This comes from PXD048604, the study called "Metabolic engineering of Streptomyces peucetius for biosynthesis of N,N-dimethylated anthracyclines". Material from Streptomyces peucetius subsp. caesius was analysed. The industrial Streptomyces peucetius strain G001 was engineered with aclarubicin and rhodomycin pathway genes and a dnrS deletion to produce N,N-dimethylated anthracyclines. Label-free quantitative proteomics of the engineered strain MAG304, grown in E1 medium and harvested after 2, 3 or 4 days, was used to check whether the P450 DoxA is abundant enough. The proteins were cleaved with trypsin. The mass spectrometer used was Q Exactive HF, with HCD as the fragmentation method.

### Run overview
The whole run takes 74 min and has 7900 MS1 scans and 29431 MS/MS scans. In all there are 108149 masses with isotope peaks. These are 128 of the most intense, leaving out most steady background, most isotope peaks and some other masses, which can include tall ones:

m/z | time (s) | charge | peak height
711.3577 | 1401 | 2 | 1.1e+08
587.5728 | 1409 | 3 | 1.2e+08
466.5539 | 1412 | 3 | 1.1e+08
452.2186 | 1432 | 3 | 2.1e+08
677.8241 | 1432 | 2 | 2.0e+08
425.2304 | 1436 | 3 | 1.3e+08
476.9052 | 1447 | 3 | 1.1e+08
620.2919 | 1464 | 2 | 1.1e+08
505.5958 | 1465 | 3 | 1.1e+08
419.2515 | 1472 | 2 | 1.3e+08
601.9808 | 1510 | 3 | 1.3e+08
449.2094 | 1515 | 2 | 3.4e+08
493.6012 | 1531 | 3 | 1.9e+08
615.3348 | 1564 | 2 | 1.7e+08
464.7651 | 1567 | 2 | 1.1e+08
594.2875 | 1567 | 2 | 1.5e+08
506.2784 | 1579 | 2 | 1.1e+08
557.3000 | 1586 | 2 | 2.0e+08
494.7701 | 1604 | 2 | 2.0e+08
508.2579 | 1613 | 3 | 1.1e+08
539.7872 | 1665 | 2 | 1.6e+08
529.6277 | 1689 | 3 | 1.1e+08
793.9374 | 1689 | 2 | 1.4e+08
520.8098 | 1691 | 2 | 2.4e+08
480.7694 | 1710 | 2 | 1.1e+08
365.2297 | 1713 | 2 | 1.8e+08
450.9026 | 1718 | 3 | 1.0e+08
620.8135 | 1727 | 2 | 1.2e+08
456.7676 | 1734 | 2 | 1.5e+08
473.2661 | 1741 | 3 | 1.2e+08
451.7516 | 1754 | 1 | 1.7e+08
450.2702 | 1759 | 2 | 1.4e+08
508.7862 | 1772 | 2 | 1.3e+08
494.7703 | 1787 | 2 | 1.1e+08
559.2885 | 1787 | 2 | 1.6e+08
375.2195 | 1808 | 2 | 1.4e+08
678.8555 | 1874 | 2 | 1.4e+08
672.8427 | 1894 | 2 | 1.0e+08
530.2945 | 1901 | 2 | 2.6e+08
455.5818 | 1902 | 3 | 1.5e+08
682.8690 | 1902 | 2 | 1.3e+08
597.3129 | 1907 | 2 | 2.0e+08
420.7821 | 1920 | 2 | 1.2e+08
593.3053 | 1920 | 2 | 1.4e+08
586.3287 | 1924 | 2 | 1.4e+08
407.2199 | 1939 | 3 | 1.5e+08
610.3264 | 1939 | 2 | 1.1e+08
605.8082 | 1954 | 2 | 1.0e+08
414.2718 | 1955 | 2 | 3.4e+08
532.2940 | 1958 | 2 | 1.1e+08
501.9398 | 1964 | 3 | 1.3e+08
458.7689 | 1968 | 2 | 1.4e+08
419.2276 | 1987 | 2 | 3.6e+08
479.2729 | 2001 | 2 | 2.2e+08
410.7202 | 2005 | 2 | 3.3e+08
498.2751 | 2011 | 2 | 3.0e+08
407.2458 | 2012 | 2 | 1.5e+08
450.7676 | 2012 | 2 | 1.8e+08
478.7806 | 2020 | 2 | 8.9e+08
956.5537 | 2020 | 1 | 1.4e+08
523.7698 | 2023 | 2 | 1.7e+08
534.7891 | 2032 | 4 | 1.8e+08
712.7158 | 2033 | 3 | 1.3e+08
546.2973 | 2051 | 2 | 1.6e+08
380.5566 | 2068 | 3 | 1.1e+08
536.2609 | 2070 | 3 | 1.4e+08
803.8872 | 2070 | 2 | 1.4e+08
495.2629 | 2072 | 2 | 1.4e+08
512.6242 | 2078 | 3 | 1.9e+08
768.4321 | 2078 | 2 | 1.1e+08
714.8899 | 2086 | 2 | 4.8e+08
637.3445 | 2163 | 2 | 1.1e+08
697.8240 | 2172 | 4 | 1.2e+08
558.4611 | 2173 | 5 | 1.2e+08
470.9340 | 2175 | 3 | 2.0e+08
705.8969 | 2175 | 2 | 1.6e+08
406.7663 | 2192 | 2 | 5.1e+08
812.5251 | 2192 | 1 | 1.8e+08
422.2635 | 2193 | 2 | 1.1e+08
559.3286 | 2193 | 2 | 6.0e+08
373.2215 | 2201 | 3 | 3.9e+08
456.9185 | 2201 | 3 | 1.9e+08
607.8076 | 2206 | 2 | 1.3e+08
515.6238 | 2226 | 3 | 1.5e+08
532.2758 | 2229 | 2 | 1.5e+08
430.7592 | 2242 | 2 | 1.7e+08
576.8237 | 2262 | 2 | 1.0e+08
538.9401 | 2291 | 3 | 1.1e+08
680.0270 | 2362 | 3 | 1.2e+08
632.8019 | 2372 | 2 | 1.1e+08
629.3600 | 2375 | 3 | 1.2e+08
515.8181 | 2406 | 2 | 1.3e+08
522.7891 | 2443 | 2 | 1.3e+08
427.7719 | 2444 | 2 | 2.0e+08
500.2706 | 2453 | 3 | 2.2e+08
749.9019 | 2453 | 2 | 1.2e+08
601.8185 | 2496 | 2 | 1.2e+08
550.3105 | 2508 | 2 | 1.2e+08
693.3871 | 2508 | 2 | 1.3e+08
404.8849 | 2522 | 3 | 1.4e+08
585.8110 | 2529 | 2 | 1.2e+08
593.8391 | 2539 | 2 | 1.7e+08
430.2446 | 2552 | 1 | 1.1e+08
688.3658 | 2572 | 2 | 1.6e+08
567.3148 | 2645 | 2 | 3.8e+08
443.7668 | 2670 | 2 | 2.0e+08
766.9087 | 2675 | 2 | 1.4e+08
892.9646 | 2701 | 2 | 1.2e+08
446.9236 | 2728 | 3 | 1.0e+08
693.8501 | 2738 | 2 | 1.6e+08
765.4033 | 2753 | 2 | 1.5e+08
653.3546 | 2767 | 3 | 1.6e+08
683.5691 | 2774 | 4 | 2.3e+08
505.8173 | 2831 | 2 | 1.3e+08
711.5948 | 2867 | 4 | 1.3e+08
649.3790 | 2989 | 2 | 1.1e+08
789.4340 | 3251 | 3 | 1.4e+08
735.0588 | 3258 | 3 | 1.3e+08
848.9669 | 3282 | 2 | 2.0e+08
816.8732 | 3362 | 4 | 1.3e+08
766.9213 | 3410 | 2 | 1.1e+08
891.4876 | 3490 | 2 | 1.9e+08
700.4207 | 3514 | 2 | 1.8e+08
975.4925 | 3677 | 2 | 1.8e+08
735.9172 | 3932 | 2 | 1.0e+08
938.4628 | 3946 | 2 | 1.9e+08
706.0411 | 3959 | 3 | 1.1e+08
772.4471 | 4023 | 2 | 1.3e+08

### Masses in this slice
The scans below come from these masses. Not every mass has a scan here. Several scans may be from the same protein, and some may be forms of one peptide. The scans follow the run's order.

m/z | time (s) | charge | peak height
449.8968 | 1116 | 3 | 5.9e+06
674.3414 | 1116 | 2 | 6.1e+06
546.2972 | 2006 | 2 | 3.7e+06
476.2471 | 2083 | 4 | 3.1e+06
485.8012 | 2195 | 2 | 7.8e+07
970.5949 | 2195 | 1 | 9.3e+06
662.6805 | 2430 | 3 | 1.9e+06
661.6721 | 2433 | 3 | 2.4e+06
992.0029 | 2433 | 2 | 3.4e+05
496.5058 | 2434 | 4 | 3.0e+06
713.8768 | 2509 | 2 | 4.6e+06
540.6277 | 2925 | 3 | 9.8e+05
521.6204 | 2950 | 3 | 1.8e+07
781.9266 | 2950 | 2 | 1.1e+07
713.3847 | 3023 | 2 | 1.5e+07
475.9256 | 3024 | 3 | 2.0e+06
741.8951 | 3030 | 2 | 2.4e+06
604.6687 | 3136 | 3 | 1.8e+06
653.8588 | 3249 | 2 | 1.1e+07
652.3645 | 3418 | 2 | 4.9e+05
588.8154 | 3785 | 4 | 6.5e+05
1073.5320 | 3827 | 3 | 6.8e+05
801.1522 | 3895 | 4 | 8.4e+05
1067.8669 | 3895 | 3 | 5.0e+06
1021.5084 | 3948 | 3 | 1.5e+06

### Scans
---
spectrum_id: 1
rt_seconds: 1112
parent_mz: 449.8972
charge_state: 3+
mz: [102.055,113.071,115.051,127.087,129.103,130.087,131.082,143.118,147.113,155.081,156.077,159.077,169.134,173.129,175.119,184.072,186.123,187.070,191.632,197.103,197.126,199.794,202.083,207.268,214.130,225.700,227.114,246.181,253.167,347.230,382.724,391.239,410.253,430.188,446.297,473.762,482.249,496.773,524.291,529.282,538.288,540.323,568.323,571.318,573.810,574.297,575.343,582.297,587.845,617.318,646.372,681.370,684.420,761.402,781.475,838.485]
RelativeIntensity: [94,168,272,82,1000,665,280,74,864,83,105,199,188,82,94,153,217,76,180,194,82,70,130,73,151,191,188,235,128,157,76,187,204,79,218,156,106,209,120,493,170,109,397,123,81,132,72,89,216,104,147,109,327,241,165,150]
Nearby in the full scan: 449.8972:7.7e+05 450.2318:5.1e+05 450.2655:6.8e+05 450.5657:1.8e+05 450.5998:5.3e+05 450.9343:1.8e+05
Fragment annotation: 102.055 = Imm-E; 115.051 = b2; 129.103 = y1-H2O; 130.087 = y1-NH3; 147.113 = y1; 184.072 = b3-H2O; 202.083 = b3; 246.181 = y2; 347.230 = y3; 446.297 = y4; 473.762 = y9++; 529.282 = y10-H2O++; 538.288 = y10++; 573.810 = y11++; 575.343 = y5; 617.318 = y12++; 646.372 = y6; 761.402 = y7
Proposed peptides:
  GGSAEGKDAEVTVK (confidence 0.99)
From: Trigger factor (tig, A0ABY6I559)

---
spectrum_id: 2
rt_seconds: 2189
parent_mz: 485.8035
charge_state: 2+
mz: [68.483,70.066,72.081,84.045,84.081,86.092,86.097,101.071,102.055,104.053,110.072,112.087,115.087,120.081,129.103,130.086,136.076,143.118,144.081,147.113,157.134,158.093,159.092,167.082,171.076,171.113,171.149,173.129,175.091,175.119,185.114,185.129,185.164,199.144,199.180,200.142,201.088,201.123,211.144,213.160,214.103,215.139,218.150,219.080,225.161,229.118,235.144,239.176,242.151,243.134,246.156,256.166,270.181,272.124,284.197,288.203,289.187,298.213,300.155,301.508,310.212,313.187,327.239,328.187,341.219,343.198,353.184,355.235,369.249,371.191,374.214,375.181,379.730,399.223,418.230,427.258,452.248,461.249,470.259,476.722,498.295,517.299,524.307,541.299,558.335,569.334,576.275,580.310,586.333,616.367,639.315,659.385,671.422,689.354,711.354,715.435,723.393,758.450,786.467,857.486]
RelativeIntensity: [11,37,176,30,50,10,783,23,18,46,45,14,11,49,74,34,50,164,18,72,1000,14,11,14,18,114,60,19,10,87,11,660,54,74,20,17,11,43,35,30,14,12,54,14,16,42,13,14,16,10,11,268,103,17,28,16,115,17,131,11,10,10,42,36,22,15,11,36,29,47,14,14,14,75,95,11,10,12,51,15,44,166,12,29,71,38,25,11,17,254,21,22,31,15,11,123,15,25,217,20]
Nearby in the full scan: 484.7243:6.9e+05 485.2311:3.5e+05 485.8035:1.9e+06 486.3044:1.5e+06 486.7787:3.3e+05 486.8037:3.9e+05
Fragment annotation: 72.081 = Imm-V; 84.045 = Imm-E-H2O; 84.081 = Imm-K-NH3; 86.097 = Imm-L/I; 102.055 = Imm-E; 129.103 = y1-H2O; 130.086 = y1-NH3; 143.118 = internal AV-CO; 147.113 = y1; 157.134 = a2; 171.113 = internal AV; 171.149 = internal VV-CO; 185.129 = b2; 199.144 = internal VV; 201.088 = internal EA; 201.123 = y2-NH3; 218.150 = y2; 229.118 = internal VE; 256.166 = b3; 270.181 = internal AVV; 272.124 = internal EAA; 284.197 = internal LAV; 289.187 = y3; 298.213 = internal VVV; 300.155 = internal VEA; 327.239 = a4; 328.187 = internal VVE; 355.235 = b4; 369.249 = internal AVVV; 371.191 = internal VEAA; 399.223 = internal VVEA; 418.230 = y4; 427.258 = internal VVVE; 517.299 = y5; 616.367 = y6; 715.435 = y7; 786.467 = y8
Proposed peptides:
  ALAVVVEAAK (confidence 0.99)
From: Trigger factor (tig, A0ABY6I559)

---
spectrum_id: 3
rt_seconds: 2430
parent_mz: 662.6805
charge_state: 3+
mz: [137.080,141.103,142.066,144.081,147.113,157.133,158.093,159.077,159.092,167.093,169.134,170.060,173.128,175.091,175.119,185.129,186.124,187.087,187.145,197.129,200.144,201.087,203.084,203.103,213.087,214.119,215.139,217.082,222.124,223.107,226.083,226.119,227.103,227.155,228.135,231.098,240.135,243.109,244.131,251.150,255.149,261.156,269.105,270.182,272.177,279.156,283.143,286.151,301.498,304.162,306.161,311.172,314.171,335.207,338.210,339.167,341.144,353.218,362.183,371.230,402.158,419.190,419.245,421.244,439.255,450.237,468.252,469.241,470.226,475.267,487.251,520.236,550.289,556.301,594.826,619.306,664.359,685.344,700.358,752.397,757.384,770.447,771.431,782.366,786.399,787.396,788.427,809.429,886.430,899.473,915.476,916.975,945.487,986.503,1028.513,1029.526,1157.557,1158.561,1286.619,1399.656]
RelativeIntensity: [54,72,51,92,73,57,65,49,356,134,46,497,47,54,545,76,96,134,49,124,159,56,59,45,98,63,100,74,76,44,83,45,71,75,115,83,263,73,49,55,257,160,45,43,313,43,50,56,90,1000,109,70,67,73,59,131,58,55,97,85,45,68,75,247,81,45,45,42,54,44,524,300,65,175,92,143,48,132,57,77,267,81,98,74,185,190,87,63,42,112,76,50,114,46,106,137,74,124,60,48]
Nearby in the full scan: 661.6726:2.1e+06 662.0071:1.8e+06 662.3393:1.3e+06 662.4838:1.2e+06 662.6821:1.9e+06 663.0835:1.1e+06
Fragment annotation: 158.093 = y1-NH3; 175.119 = y1; 240.135 = b2-H2O; 306.161 = y2; 353.218 = b3-H2O; 371.230 = b3; 419.245 = y3; 450.237 = y7++; 468.252 = b4-NH3; 469.241 = b8-H2O++; 556.301 = y4; 685.344 = y5; 786.399 = y6; 787.396 = y6 isotope; 809.429 = b7-NH3; 899.473 = y7; 1028.513 = y8; 1157.557 = y9; 1158.561 = y9 isotope; 1399.656 = y11
Proposed peptides:
  EKLNVNQEELTEHLMR with an M+3 precursor (confidence 0.85)
From: Trigger factor (tig, A0ABY6I559)

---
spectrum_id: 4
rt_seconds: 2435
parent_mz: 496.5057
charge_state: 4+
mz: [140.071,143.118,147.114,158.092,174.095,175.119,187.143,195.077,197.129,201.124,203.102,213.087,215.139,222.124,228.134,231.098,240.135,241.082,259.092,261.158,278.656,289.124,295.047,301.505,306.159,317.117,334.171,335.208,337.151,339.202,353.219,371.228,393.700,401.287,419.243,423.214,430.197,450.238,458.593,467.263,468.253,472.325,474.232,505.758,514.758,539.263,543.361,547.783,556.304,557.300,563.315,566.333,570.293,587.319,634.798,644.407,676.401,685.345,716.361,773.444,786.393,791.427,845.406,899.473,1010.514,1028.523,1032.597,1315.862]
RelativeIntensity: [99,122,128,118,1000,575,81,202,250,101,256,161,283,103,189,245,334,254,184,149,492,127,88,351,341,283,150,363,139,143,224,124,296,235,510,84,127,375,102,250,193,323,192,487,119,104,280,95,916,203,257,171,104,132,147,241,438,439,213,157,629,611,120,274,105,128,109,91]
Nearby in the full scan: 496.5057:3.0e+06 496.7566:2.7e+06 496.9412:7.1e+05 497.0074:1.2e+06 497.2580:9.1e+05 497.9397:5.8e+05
Fragment annotation: 158.092 = y1-NH3; 175.119 = y1; 187.143 = internal LT-CO; 197.129 = internal LT-H2O; 203.102 = internal TE-CO; 213.087 = internal TE-H2O; 215.139 = internal LT; 228.134 = internal LN; 231.098 = internal TE; 240.135 = b2-H2O; 241.082 = internal EE-H2O; 259.092 = internal EE; 278.656 = y4++; 306.159 = y2; 334.171 = y5-H2O++; 353.219 = b3-H2O; 371.228 = b3; 393.700 = y6++; 419.243 = y3; 450.238 = y7++; 467.263 = b4-H2O; 505.758 = y8-H2O++; 514.758 = y8++; 556.304 = y4; 566.333 = b5-H2O; 634.798 = y10-NH3++; 685.345 = y5; 786.393 = y6; 899.473 = y7; 1010.514 = y8-H2O; 1028.523 = y8
Proposed peptides:
  EKLNVNQEELTEHLMR (confidence 0.99)
From: Trigger factor (tig, A0ABY6I559)

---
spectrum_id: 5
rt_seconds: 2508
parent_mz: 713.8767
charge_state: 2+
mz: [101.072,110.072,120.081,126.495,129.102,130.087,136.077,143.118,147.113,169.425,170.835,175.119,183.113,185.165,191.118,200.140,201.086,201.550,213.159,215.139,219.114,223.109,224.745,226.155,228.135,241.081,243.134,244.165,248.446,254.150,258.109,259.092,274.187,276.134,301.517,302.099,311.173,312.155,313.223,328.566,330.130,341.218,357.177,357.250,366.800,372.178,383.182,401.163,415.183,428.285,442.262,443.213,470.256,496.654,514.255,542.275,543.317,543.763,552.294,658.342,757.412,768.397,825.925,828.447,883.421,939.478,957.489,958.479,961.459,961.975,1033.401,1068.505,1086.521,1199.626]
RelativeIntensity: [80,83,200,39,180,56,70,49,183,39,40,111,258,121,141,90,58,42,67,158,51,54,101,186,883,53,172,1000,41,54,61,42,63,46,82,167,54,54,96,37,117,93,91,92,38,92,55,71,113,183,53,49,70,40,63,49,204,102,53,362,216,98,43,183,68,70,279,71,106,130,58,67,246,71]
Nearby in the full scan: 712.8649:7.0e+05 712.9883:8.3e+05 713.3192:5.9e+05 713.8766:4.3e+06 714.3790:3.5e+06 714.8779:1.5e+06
Fragment annotation: 101.072 = a2; 129.102 = y1-H2O; 130.087 = y1-NH3; 147.113 = y1; 185.165 = internal VL-CO; 200.140 = a3; 201.086 = internal EA; 213.159 = internal VL; 215.139 = internal LE-CO; 226.155 = y2-H2O; 228.135 = b3; 241.081 = internal EE-H2O; 243.134 = internal LE; 244.165 = y2; 259.092 = internal EE; 302.099 = internal N(+0.98)DA; 313.223 = a4; 330.130 = internal EEA; 341.218 = b4; 357.250 = y3; 372.178 = internal LEE; 415.183 = internal EAVN(+0.98); 428.285 = y4; 443.213 = internal LEEA; 470.256 = b5; 543.317 = y5; 543.763 = y10++; 658.342 = y6; 757.412 = y7; 828.447 = y8; 939.478 = y9-H2O; 957.489 = y9; 1068.505 = y10-H2O; 1086.521 = y10; 1199.626 = y11
Proposed peptides:
  GAVLEEAVN(+0.98)DALPK (confidence 0.99)
From: Trigger factor (tig, A0ABY6I559)

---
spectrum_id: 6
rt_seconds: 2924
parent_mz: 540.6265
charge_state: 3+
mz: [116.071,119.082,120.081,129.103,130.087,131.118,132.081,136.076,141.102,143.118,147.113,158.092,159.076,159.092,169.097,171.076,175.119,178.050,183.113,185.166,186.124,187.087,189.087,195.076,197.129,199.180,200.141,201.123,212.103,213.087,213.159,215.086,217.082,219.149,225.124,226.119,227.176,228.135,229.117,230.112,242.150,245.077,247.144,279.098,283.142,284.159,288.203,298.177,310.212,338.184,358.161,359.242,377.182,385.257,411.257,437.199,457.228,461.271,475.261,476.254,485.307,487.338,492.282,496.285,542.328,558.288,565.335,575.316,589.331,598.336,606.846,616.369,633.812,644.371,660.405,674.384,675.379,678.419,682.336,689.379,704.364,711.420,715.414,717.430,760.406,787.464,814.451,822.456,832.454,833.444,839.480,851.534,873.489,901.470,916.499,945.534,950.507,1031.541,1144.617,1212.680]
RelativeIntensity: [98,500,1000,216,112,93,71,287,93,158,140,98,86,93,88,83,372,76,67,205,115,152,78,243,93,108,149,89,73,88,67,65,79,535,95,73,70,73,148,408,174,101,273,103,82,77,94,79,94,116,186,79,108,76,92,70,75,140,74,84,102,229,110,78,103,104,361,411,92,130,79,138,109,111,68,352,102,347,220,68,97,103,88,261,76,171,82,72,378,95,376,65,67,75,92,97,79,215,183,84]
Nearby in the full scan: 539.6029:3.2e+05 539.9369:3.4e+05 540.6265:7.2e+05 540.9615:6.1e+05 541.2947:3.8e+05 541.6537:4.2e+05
Fragment annotation: 120.081 = Imm-F; 129.103 = y1-H2O; 130.087 = y1-NH3; 147.113 = y1; 212.103 = b2-H2O; 213.087 = b2-NH3; 230.112 = b2; 358.161 = internal LDE; 377.182 = b3; 457.228 = internal VLDE; 461.271 = y3; 476.254 = b4; 558.288 = y4-NH3; 575.316 = y4; 589.331 = b5; 674.384 = y5; 704.364 = b6; 787.464 = y6; 916.499 = y7; 1031.541 = y8; 1144.617 = y9
Proposed peptides:
  TQFVLDELVNK(+57.02)EK (confidence 0.65)
  TQFVLDELVNKE(+57.02)K (confidence 0.10)
From: Trigger factor (tig, A0ABY6I559), if the peptide is right

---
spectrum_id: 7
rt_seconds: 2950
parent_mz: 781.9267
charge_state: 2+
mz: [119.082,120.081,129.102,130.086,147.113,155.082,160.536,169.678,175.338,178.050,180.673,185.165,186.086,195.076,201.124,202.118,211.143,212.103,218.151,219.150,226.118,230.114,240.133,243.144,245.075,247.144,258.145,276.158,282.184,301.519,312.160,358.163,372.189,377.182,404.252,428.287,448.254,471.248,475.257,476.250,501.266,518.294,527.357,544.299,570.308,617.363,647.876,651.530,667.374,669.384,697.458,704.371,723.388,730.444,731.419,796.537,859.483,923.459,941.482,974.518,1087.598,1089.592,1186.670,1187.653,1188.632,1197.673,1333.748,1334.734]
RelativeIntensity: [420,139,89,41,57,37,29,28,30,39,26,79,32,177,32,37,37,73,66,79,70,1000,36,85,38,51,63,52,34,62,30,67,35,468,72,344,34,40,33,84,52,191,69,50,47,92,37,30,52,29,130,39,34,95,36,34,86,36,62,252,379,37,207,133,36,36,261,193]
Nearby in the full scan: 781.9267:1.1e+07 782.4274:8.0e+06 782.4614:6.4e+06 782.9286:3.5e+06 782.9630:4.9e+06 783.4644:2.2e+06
Fragment annotation: 120.081 = Imm-F; 129.102 = y1-H2O; 130.086 = y1-NH3; 147.113 = y1; 202.118 = a2; 212.103 = b2-H2O; 219.150 = internal FV-CO; 230.114 = b2; 243.144 = internal NK; 247.144 = internal FV; 258.145 = y2-H2O; 276.158 = y2; 358.163 = internal LDE; 372.189 = internal NKE; 377.182 = b3; 404.252 = y3; 448.254 = a4; 471.248 = internal LDEL; 475.257 = internal FVLD; 476.250 = b4; 501.266 = y4-NH3; 518.294 = y4; 544.299 = y9++; 617.363 = y5; 667.374 = y11++; 704.371 = b6; 730.444 = y6; 859.483 = y7; 974.518 = y8; 1087.598 = y9; 1186.670 = y10; 1333.748 = y11
Proposed peptides:
  TQFVLDELVNKEK (confidence 0.99)
From: Trigger factor (tig, A0ABY6I559)

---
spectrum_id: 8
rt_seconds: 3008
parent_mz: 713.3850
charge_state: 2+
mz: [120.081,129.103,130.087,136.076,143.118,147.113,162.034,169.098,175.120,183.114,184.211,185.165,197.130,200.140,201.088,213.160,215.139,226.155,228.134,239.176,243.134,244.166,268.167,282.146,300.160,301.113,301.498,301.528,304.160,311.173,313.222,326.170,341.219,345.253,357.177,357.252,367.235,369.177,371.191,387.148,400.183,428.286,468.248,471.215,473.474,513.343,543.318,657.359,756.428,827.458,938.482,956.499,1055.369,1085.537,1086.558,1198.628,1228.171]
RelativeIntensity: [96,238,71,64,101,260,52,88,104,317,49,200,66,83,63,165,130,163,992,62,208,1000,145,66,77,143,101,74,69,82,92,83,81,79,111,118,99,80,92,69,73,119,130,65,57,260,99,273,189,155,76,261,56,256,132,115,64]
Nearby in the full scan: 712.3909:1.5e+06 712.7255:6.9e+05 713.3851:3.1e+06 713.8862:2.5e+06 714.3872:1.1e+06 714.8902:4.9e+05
Compared with scan 5, the neutral mass is about 0.98 Da lighter. The peaks in common include scan 5's b3, b4, y1, y2, y3, y4 and y5. Shifted by that mass: scan 5's y6 to 657.359, y7 to 756.428, y8 to 827.458, y9 to 956.499, y10 to 1085.537.
Fragment annotation: 129.103 = y1-H2O; 130.087 = y1-NH3; 147.113 = y1; 185.165 = internal VL-CO; 200.140 = a3; 201.088 = internal EA; 213.160 = internal VL; 215.139 = internal LE-CO; 226.155 = y2-H2O; 228.134 = b3; 243.134 = internal LE; 244.166 = y2; 301.113 = internal NDA; 313.222 = a4; 341.219 = b4; 357.252 = y3; 400.183 = internal AVND; 428.286 = y4; 543.318 = y5; 657.359 = y6; 756.428 = y7; 827.458 = y8; 938.482 = y9-H2O; 956.499 = y9; 1085.537 = y10; 1198.628 = y11
Proposed peptides:
  GAVLEEAVNDALPK (confidence 0.99)
From: Trigger factor (tig, A0ABY6I559)

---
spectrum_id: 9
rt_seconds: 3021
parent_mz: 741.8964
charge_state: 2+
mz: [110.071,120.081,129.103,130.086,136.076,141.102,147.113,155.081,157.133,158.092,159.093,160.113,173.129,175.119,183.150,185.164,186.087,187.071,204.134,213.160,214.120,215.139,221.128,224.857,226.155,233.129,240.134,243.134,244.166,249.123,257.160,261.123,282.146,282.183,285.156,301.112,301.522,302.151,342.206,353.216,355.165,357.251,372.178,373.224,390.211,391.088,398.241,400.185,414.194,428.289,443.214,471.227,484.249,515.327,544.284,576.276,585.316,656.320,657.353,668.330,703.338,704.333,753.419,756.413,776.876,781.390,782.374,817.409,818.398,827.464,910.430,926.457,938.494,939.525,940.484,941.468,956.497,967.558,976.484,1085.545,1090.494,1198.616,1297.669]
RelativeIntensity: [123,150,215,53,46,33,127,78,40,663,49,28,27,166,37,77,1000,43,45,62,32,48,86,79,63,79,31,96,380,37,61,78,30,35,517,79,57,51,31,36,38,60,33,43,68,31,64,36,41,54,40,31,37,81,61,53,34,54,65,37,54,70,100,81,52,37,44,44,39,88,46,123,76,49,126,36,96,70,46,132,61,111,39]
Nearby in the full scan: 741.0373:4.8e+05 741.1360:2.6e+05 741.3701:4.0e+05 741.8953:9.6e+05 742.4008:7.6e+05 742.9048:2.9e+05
Against scan 8, the neutral mass is about 57.02 Da heavier. Recurring here: scan 8's y3, y4, y6, y7, y8, y9, y10 and y11. Shifted by that mass: that scan's b3 to 285.156, b4 to 398.241.
Fragment annotation: 129.103 = y1-H2O; 130.086 = y1-NH3; 147.113 = y1; 158.092 = a2; 185.164 = internal VL-CO; 186.087 = b2; 187.071 = internal DA; 213.160 = internal VL; 214.120 = internal VN; 215.139 = internal LE-CO; 226.155 = y2-H2O; 243.134 = internal LE; 244.166 = y2; 257.160 = a3; 282.183 = internal ALP; 285.156 = b3; 301.112 = internal NDA; 357.251 = y3; 372.178 = internal LEE; 398.241 = b4; 400.185 = internal AVND; 428.289 = y4; 443.214 = internal LEEA; 656.320 = b6; 657.353 = y6; 756.413 = y7; 827.464 = y8; 938.494 = y9-H2O; 940.484 = b9; 956.497 = y9; 1085.545 = y10; 1198.616 = y11
Proposed peptides:
  (+57.02)-GAVLEEAVNDALPK (confidence 0.75)
From: Trigger factor (tig, A0ABY6I559), if the peptide is right

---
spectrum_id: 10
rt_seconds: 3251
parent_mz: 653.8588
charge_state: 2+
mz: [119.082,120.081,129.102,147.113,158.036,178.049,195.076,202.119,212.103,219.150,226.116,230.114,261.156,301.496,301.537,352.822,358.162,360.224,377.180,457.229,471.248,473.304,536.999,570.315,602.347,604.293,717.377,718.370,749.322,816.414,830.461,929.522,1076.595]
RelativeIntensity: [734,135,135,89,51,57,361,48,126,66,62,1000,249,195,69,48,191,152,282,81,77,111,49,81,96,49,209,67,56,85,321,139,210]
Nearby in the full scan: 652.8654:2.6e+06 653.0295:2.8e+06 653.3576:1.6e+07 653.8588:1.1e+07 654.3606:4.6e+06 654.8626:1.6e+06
Fragment annotation: 120.081 = Imm-F; 129.102 = y1-H2O; 147.113 = y1; 202.119 = a2; 212.103 = b2-H2O; 230.114 = b2; 261.156 = y2; 358.162 = internal LDE; 360.224 = y3; 377.180 = b3; 457.229 = internal VLDE; 471.248 = internal LDEL; 473.304 = y4; 602.347 = y5; 717.377 = y6; 830.461 = y7; 929.522 = y8; 1076.595 = y9
Proposed peptides:
  TQFVLDELVNK with an M+1 precursor (confidence 0.99)
From: Trigger factor (tig, A0ABY6I559)

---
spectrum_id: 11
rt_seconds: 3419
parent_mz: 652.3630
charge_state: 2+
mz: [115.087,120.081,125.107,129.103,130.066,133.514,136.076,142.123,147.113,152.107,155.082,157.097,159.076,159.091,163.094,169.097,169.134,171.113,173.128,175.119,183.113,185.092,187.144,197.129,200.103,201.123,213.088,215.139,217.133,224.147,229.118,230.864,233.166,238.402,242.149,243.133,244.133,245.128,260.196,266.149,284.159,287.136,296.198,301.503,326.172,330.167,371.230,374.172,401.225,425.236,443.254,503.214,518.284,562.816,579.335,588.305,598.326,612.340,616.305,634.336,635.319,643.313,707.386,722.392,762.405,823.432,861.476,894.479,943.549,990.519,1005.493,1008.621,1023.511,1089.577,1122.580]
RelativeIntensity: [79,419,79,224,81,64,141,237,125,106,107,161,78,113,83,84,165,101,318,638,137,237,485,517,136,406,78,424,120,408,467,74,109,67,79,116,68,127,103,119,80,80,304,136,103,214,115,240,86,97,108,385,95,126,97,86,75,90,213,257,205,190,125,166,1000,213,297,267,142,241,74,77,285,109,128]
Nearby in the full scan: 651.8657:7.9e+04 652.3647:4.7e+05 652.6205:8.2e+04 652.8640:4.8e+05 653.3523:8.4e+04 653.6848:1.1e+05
Fragment annotation: 120.081 = Imm-F; 129.103 = y1-H2O; 147.113 = y1; 187.144 = a2; 197.129 = b2-H2O; 215.139 = b2; 260.196 = y2; 296.198 = b3-H2O; 326.172 = internal EVP; 330.167 = internal TVE; 371.230 = y3-H2O; 374.172 = internal PFE; 425.236 = b4-H2O; 443.254 = b4; 503.214 = internal PFEE; 518.284 = y4; 762.405 = y6; 861.476 = y7; 990.519 = y8; 1089.577 = y9
Proposed peptides:
  LTVEVPFEELK (confidence 0.99)
From: Trigger factor (tig, A0ABY6I559)

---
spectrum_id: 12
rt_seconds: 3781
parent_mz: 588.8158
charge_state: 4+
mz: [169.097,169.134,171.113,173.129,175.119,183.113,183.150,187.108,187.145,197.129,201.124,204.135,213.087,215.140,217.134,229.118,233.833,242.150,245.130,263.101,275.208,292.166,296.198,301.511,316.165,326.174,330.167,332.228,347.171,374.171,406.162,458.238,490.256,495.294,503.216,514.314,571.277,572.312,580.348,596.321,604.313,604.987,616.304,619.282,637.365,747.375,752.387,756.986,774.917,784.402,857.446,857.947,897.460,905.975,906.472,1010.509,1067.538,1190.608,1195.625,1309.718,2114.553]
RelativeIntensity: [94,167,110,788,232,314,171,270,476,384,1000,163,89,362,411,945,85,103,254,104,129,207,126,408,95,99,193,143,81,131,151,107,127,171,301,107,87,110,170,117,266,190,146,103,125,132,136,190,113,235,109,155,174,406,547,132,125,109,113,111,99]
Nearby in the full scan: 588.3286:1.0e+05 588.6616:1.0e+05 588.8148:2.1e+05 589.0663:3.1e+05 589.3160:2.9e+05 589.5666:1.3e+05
Fragment annotation: 187.108 = y1-NH3; 187.145 = a2; 197.129 = b2-H2O; 204.135 = y1; 215.140 = b2; 296.198 = b3-H2O; 326.174 = internal EVP; 330.167 = internal TVE; 332.228 = y2; 374.171 = internal PFE; 406.162 = internal FEE; 495.294 = y3; 503.216 = internal PFEE; 604.313 = y15+++; 637.365 = y5; 752.387 = y6; 857.446 = y14++; 857.947 = y14++ isotope; 897.460 = b8-H2O; 905.975 = y15++; 906.472 = y15++ isotope; 1067.538 = y9; 1195.625 = y10
Proposed peptides:
  LTVEVPFEELKDSLDAAYKK(+57.02) (confidence 0.30)
  LTVEVPFEELKDSLDAAYK(+57.02)K (confidence 0.10)
From: Trigger factor (tig, A0ABY6I559), if the peptide is right

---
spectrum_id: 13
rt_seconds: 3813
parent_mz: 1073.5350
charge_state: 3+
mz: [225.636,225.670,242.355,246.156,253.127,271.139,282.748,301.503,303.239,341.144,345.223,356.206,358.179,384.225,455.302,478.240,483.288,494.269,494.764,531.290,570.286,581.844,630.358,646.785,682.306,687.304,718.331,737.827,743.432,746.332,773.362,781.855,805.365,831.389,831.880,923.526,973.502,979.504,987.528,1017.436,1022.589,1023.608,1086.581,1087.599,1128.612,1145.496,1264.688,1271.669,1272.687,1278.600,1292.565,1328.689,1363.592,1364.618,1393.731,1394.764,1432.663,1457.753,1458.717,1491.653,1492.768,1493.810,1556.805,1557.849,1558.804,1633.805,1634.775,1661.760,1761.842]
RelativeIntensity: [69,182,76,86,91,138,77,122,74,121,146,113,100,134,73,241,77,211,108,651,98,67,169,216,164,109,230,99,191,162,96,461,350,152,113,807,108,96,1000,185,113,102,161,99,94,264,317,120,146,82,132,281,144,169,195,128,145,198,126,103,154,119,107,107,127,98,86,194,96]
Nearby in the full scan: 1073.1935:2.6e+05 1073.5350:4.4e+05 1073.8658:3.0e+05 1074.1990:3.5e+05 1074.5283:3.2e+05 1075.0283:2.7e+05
Fragment annotation: 246.156 = y2; 271.139 = internal AQA; 341.144 = internal PDQ; 345.223 = y3; 356.206 = b3; 358.179 = internal PM(+15.99)L; 494.269 = y9++; 531.290 = y5; 630.358 = y6; 646.785 = b12++; 682.306 = b13++; 687.304 = internal PDQFAQ; 718.331 = b7; 737.827 = b14-NH3++; 743.432 = y7; 746.332 = b14++; 781.855 = b15++; 805.365 = b8; 831.389 = b16++; 923.526 = y9-CH4SO; 987.528 = y9; 1017.436 = b10; 1086.581 = y10; 1145.496 = b11; 1271.669 = y12; 1292.565 = b12; 1328.689 = y13; 1363.592 = b13; 1393.731 = y14-CH4SO; 1457.753 = y14; 1491.653 = b14; 1556.805 = y15; 1661.760 = b16
Proposed peptides:
  RAQSSGMSPDQFAQAVVEGGQVPM(+15.99)LVGEVAR with an M+1 precursor (confidence 0.99)
From: Trigger factor (tig, A0ABY6I559)

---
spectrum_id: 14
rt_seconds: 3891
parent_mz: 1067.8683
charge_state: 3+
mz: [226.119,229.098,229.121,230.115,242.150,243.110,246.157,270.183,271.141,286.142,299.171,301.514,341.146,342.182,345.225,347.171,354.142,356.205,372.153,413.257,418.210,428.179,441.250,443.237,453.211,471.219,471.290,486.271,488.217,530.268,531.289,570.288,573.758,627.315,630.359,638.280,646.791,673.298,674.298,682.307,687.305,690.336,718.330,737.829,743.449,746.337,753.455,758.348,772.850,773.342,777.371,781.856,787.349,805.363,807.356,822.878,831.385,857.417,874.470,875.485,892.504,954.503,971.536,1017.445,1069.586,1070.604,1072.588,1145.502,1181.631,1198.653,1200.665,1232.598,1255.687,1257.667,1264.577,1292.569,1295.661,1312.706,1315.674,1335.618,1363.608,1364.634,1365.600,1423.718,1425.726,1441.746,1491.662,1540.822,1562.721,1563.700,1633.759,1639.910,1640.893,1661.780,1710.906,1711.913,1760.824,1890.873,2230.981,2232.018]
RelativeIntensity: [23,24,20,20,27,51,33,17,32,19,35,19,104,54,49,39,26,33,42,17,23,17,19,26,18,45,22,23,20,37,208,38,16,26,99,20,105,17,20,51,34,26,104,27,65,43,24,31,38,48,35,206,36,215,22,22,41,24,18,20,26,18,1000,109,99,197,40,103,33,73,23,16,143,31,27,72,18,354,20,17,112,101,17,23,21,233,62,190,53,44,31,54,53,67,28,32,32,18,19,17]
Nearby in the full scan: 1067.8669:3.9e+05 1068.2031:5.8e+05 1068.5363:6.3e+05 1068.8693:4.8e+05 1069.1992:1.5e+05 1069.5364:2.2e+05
Fragment annotation: 229.098 = internal PM; 229.121 = y4-NH3++; 243.110 = internal GGQ; 246.157 = y2; 270.183 = internal AVV; 271.141 = internal AQA; 286.142 = internal VEG; 299.171 = internal QAV; 341.146 = internal PDQ; 345.225 = y3; 347.171 = internal QFA; 356.205 = b3; 372.153 = internal EGGQ; 418.210 = internal FAQA; 428.179 = internal SPDQ; 441.250 = internal VPML; 443.237 = b4; 486.271 = y9++; 488.217 = internal PDQF; 530.268 = b5; 531.289 = y5; 627.315 = internal PMLVGE; 630.359 = y6; 638.280 = b12-NH3++; 646.791 = b12++; 673.298 = b13-H2O++; 682.307 = b13++; 690.336 = a7; 718.330 = b7; 737.829 = b14-NH3++; 743.449 = y7; 746.337 = b14++; 772.850 = b15-H2O++; 773.342 = b15-NH3++; 777.371 = a8; 781.856 = b15++; 787.349 = b8-H2O; 805.363 = b8; 822.878 = b16-NH3++; 831.385 = b16++; 954.503 = y9-NH3; 971.536 = y9; 1017.445 = b10; 1070.604 = y10; 1145.502 = b11; 1181.631 = y11-NH3; 1198.653 = y11; 1255.687 = y12; 1264.577 = a12; 1292.569 = b12; 1312.706 = y13; 1335.618 = a13; 1363.608 = b13; 1441.746 = y14; 1491.662 = b14; 1540.822 = y15; 1562.721 = b15; 1661.780 = b16; 1710.906 = y17; 1711.913 = y17 isotope; 1760.824 = b17
Proposed peptides:
  RAQSSGMSPDQFAQAVVEGGQVPMLVGEVAR (confidence 0.99)
From: Trigger factor (tig, A0ABY6I559)

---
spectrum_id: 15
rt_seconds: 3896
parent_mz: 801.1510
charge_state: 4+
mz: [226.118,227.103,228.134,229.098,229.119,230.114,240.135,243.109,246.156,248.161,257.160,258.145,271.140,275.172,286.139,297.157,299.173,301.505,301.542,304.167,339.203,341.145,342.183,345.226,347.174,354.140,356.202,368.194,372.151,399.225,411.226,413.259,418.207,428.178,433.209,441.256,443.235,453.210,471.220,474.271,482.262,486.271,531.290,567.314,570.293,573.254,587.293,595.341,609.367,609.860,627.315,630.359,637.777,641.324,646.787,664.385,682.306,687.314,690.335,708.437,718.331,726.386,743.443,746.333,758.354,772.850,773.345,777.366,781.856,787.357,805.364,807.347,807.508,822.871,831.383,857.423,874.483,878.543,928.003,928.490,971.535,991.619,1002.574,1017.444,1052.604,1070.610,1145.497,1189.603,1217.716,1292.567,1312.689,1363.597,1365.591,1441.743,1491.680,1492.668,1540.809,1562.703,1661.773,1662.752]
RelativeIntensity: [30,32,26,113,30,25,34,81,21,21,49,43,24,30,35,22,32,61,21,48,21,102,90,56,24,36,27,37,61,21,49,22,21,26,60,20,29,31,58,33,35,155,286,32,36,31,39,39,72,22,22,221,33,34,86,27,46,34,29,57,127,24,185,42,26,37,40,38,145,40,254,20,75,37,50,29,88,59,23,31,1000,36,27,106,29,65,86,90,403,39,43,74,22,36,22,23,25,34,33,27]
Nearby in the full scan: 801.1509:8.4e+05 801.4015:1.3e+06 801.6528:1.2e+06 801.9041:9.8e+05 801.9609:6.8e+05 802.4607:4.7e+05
Same neutral mass as scan 14, at another charge and at about the same time. The peaks in common include scan 14's y6, y7, y9, y9++, y10, y13, y14 and y15.
Fragment annotation: 228.134 = internal QV; 229.119 = internal VE; 243.109 = internal GGQ; 246.156 = y2; 271.140 = internal AQA; 286.139 = internal VEG; 299.173 = internal QAV; 341.145 = internal PDQ; 342.183 = internal PML; 345.226 = y3; 347.174 = internal QFA; 356.202 = b3; 372.151 = internal EGGQ; 399.225 = internal AVVE; 418.207 = internal FAQA; 428.178 = internal SPDQ; 441.256 = internal VPML; 443.235 = b4; 474.271 = y4; 486.271 = y9++; 531.290 = y5; 573.254 = b11++; 587.293 = b6; 627.315 = internal PMLVGE; 630.359 = y6; 637.777 = b12-H2O++; 646.787 = b12++; 682.306 = b13++; 687.314 = internal PDQFAQ; 690.335 = a7; 718.331 = b7; 743.443 = y7; 746.333 = b14++; 772.850 = b15-H2O++; 773.345 = b15-NH3++; 777.366 = a8; 781.856 = b15++; 787.357 = b8-H2O; 805.364 = b8; 822.871 = b16-NH3++; 831.383 = b16++; 874.483 = y8; 971.535 = y9; 1017.444 = b10; 1052.604 = y10-H2O; 1070.610 = y10; 1145.497 = b11; 1292.567 = b12; 1312.689 = y13; 1363.597 = b13; 1441.743 = y14; 1491.680 = b14; 1540.809 = y15; 1562.703 = b15; 1661.773 = b16
Proposed peptides:
  RAQSSGMSPDQFAQAVVEGGQVPMLVGEVAR (confidence 0.99)
From: Trigger factor (tig, A0ABY6I559)

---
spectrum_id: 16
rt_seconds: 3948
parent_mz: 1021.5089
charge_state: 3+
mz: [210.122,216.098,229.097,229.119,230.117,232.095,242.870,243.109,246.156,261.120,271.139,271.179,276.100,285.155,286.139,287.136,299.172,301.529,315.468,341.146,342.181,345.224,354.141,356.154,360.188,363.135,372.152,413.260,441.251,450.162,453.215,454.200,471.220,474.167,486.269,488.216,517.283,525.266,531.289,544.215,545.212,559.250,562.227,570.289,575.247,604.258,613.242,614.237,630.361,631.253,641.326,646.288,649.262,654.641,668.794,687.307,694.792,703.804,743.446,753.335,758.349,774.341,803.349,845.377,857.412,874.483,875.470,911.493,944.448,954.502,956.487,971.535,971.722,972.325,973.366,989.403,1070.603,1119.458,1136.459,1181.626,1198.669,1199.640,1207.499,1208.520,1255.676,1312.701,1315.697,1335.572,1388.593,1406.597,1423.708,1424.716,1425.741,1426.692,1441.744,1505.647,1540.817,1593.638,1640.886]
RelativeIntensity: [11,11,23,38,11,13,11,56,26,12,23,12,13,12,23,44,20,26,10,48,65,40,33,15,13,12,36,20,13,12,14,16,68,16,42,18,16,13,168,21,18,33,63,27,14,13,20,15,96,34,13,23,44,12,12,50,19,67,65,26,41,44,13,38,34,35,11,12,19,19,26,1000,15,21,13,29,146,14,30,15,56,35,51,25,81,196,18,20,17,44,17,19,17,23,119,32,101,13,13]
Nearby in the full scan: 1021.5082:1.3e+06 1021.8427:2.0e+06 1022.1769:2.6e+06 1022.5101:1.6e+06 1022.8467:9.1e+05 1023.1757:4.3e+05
Fragment annotation: 216.098 = internal QS; 229.119 = internal VE; 232.095 = internal SSG; 243.109 = internal GGQ; 246.156 = y2; 271.139 = internal AQA; 276.100 = internal SGM; 285.155 = internal GQV; 286.139 = internal VEG; 287.136 = b3; 299.172 = internal QAV; 345.224 = y3; 356.154 = b4-H2O; 363.135 = internal SSGM; 372.152 = internal EGGQ; 441.251 = internal VPML; 486.269 = y9++; 531.289 = y5; 544.215 = b6-H2O; 562.227 = b6; 575.247 = internal P(+15.99)DQFA; 630.361 = y6; 631.253 = b7-H2O; 649.262 = b7; 743.446 = y7; 874.483 = y8; 911.493 = y18-NH3++; 954.502 = y9-NH3; 971.535 = y9; 1070.603 = y10; 1181.626 = y11-NH3; 1198.669 = y11; 1255.676 = y12; 1312.701 = y13; 1424.716 = y14-NH3; 1441.744 = y14; 1540.817 = y15
Proposed peptides:
  AQSSGMSP(+15.99)DQFAQAVVEGGQVPMLVGEVAR with an M+1 precursor (confidence 0.85)
From: Trigger factor (tig, A0ABY6I559)

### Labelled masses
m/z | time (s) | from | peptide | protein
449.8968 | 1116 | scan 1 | GGSAEGKDAEVTVK | tig
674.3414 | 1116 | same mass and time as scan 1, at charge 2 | GGSAEGKDAEVTVK | tig
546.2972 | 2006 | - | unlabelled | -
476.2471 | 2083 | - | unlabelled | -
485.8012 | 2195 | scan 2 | ALAVVVEAAK | tig
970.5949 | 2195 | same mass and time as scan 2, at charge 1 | ALAVVVEAAK | tig
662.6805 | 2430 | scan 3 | EKLNVNQEELTEHLMR with an M+3 precursor | tig
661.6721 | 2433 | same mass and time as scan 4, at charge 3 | EKLNVNQEELTEHLMR | tig
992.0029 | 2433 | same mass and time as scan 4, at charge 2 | EKLNVNQEELTEHLMR | tig
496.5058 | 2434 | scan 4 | EKLNVNQEELTEHLMR | tig
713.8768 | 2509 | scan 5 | GAVLEEAVN(+0.98)DALPK | tig
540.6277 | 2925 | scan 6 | TQFVLDELVNK(+57.02)EK (uncertain) | tig, if the peptide is right
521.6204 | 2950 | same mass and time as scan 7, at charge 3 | TQFVLDELVNKEK | tig
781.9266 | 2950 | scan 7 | TQFVLDELVNKEK | tig
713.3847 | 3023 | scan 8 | GAVLEEAVNDALPK | tig
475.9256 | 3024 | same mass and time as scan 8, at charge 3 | GAVLEEAVNDALPK | tig
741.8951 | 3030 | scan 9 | (+57.02)-GAVLEEAVNDALPK (uncertain) | tig, if the peptide is right
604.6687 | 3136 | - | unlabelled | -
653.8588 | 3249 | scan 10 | TQFVLDELVNK with an M+1 precursor | tig
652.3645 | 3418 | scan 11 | LTVEVPFEELK | tig
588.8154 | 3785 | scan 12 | LTVEVPFEELKDSLDAAYKK(+57.02) (only a guess) | tig, if the peptide is right
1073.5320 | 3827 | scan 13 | RAQSSGMSPDQFAQAVVEGGQVPM(+15.99)LVGEVAR with an M+1 precursor | tig
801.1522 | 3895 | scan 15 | RAQSSGMSPDQFAQAVVEGGQVPMLVGEVAR | tig
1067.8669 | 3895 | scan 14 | RAQSSGMSPDQFAQAVVEGGQVPMLVGEVAR | tig
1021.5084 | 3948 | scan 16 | AQSSGMSP(+15.99)DQFAQAVVEGGQVPMLVGEVAR with an M+1 precursor | tig

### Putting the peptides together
- Scans 1, 2, 3, 4, 5, 7, 8, 10, 11, 13, 14, 15 and 16: 9 peptides of Trigger factor (tig, A0ABY6I559). These scans cover residues 15-25, 61-74, 220-233, 354-411 and 414-423 of its 462 residues. Scans 6, 9 and 12 may belong here too.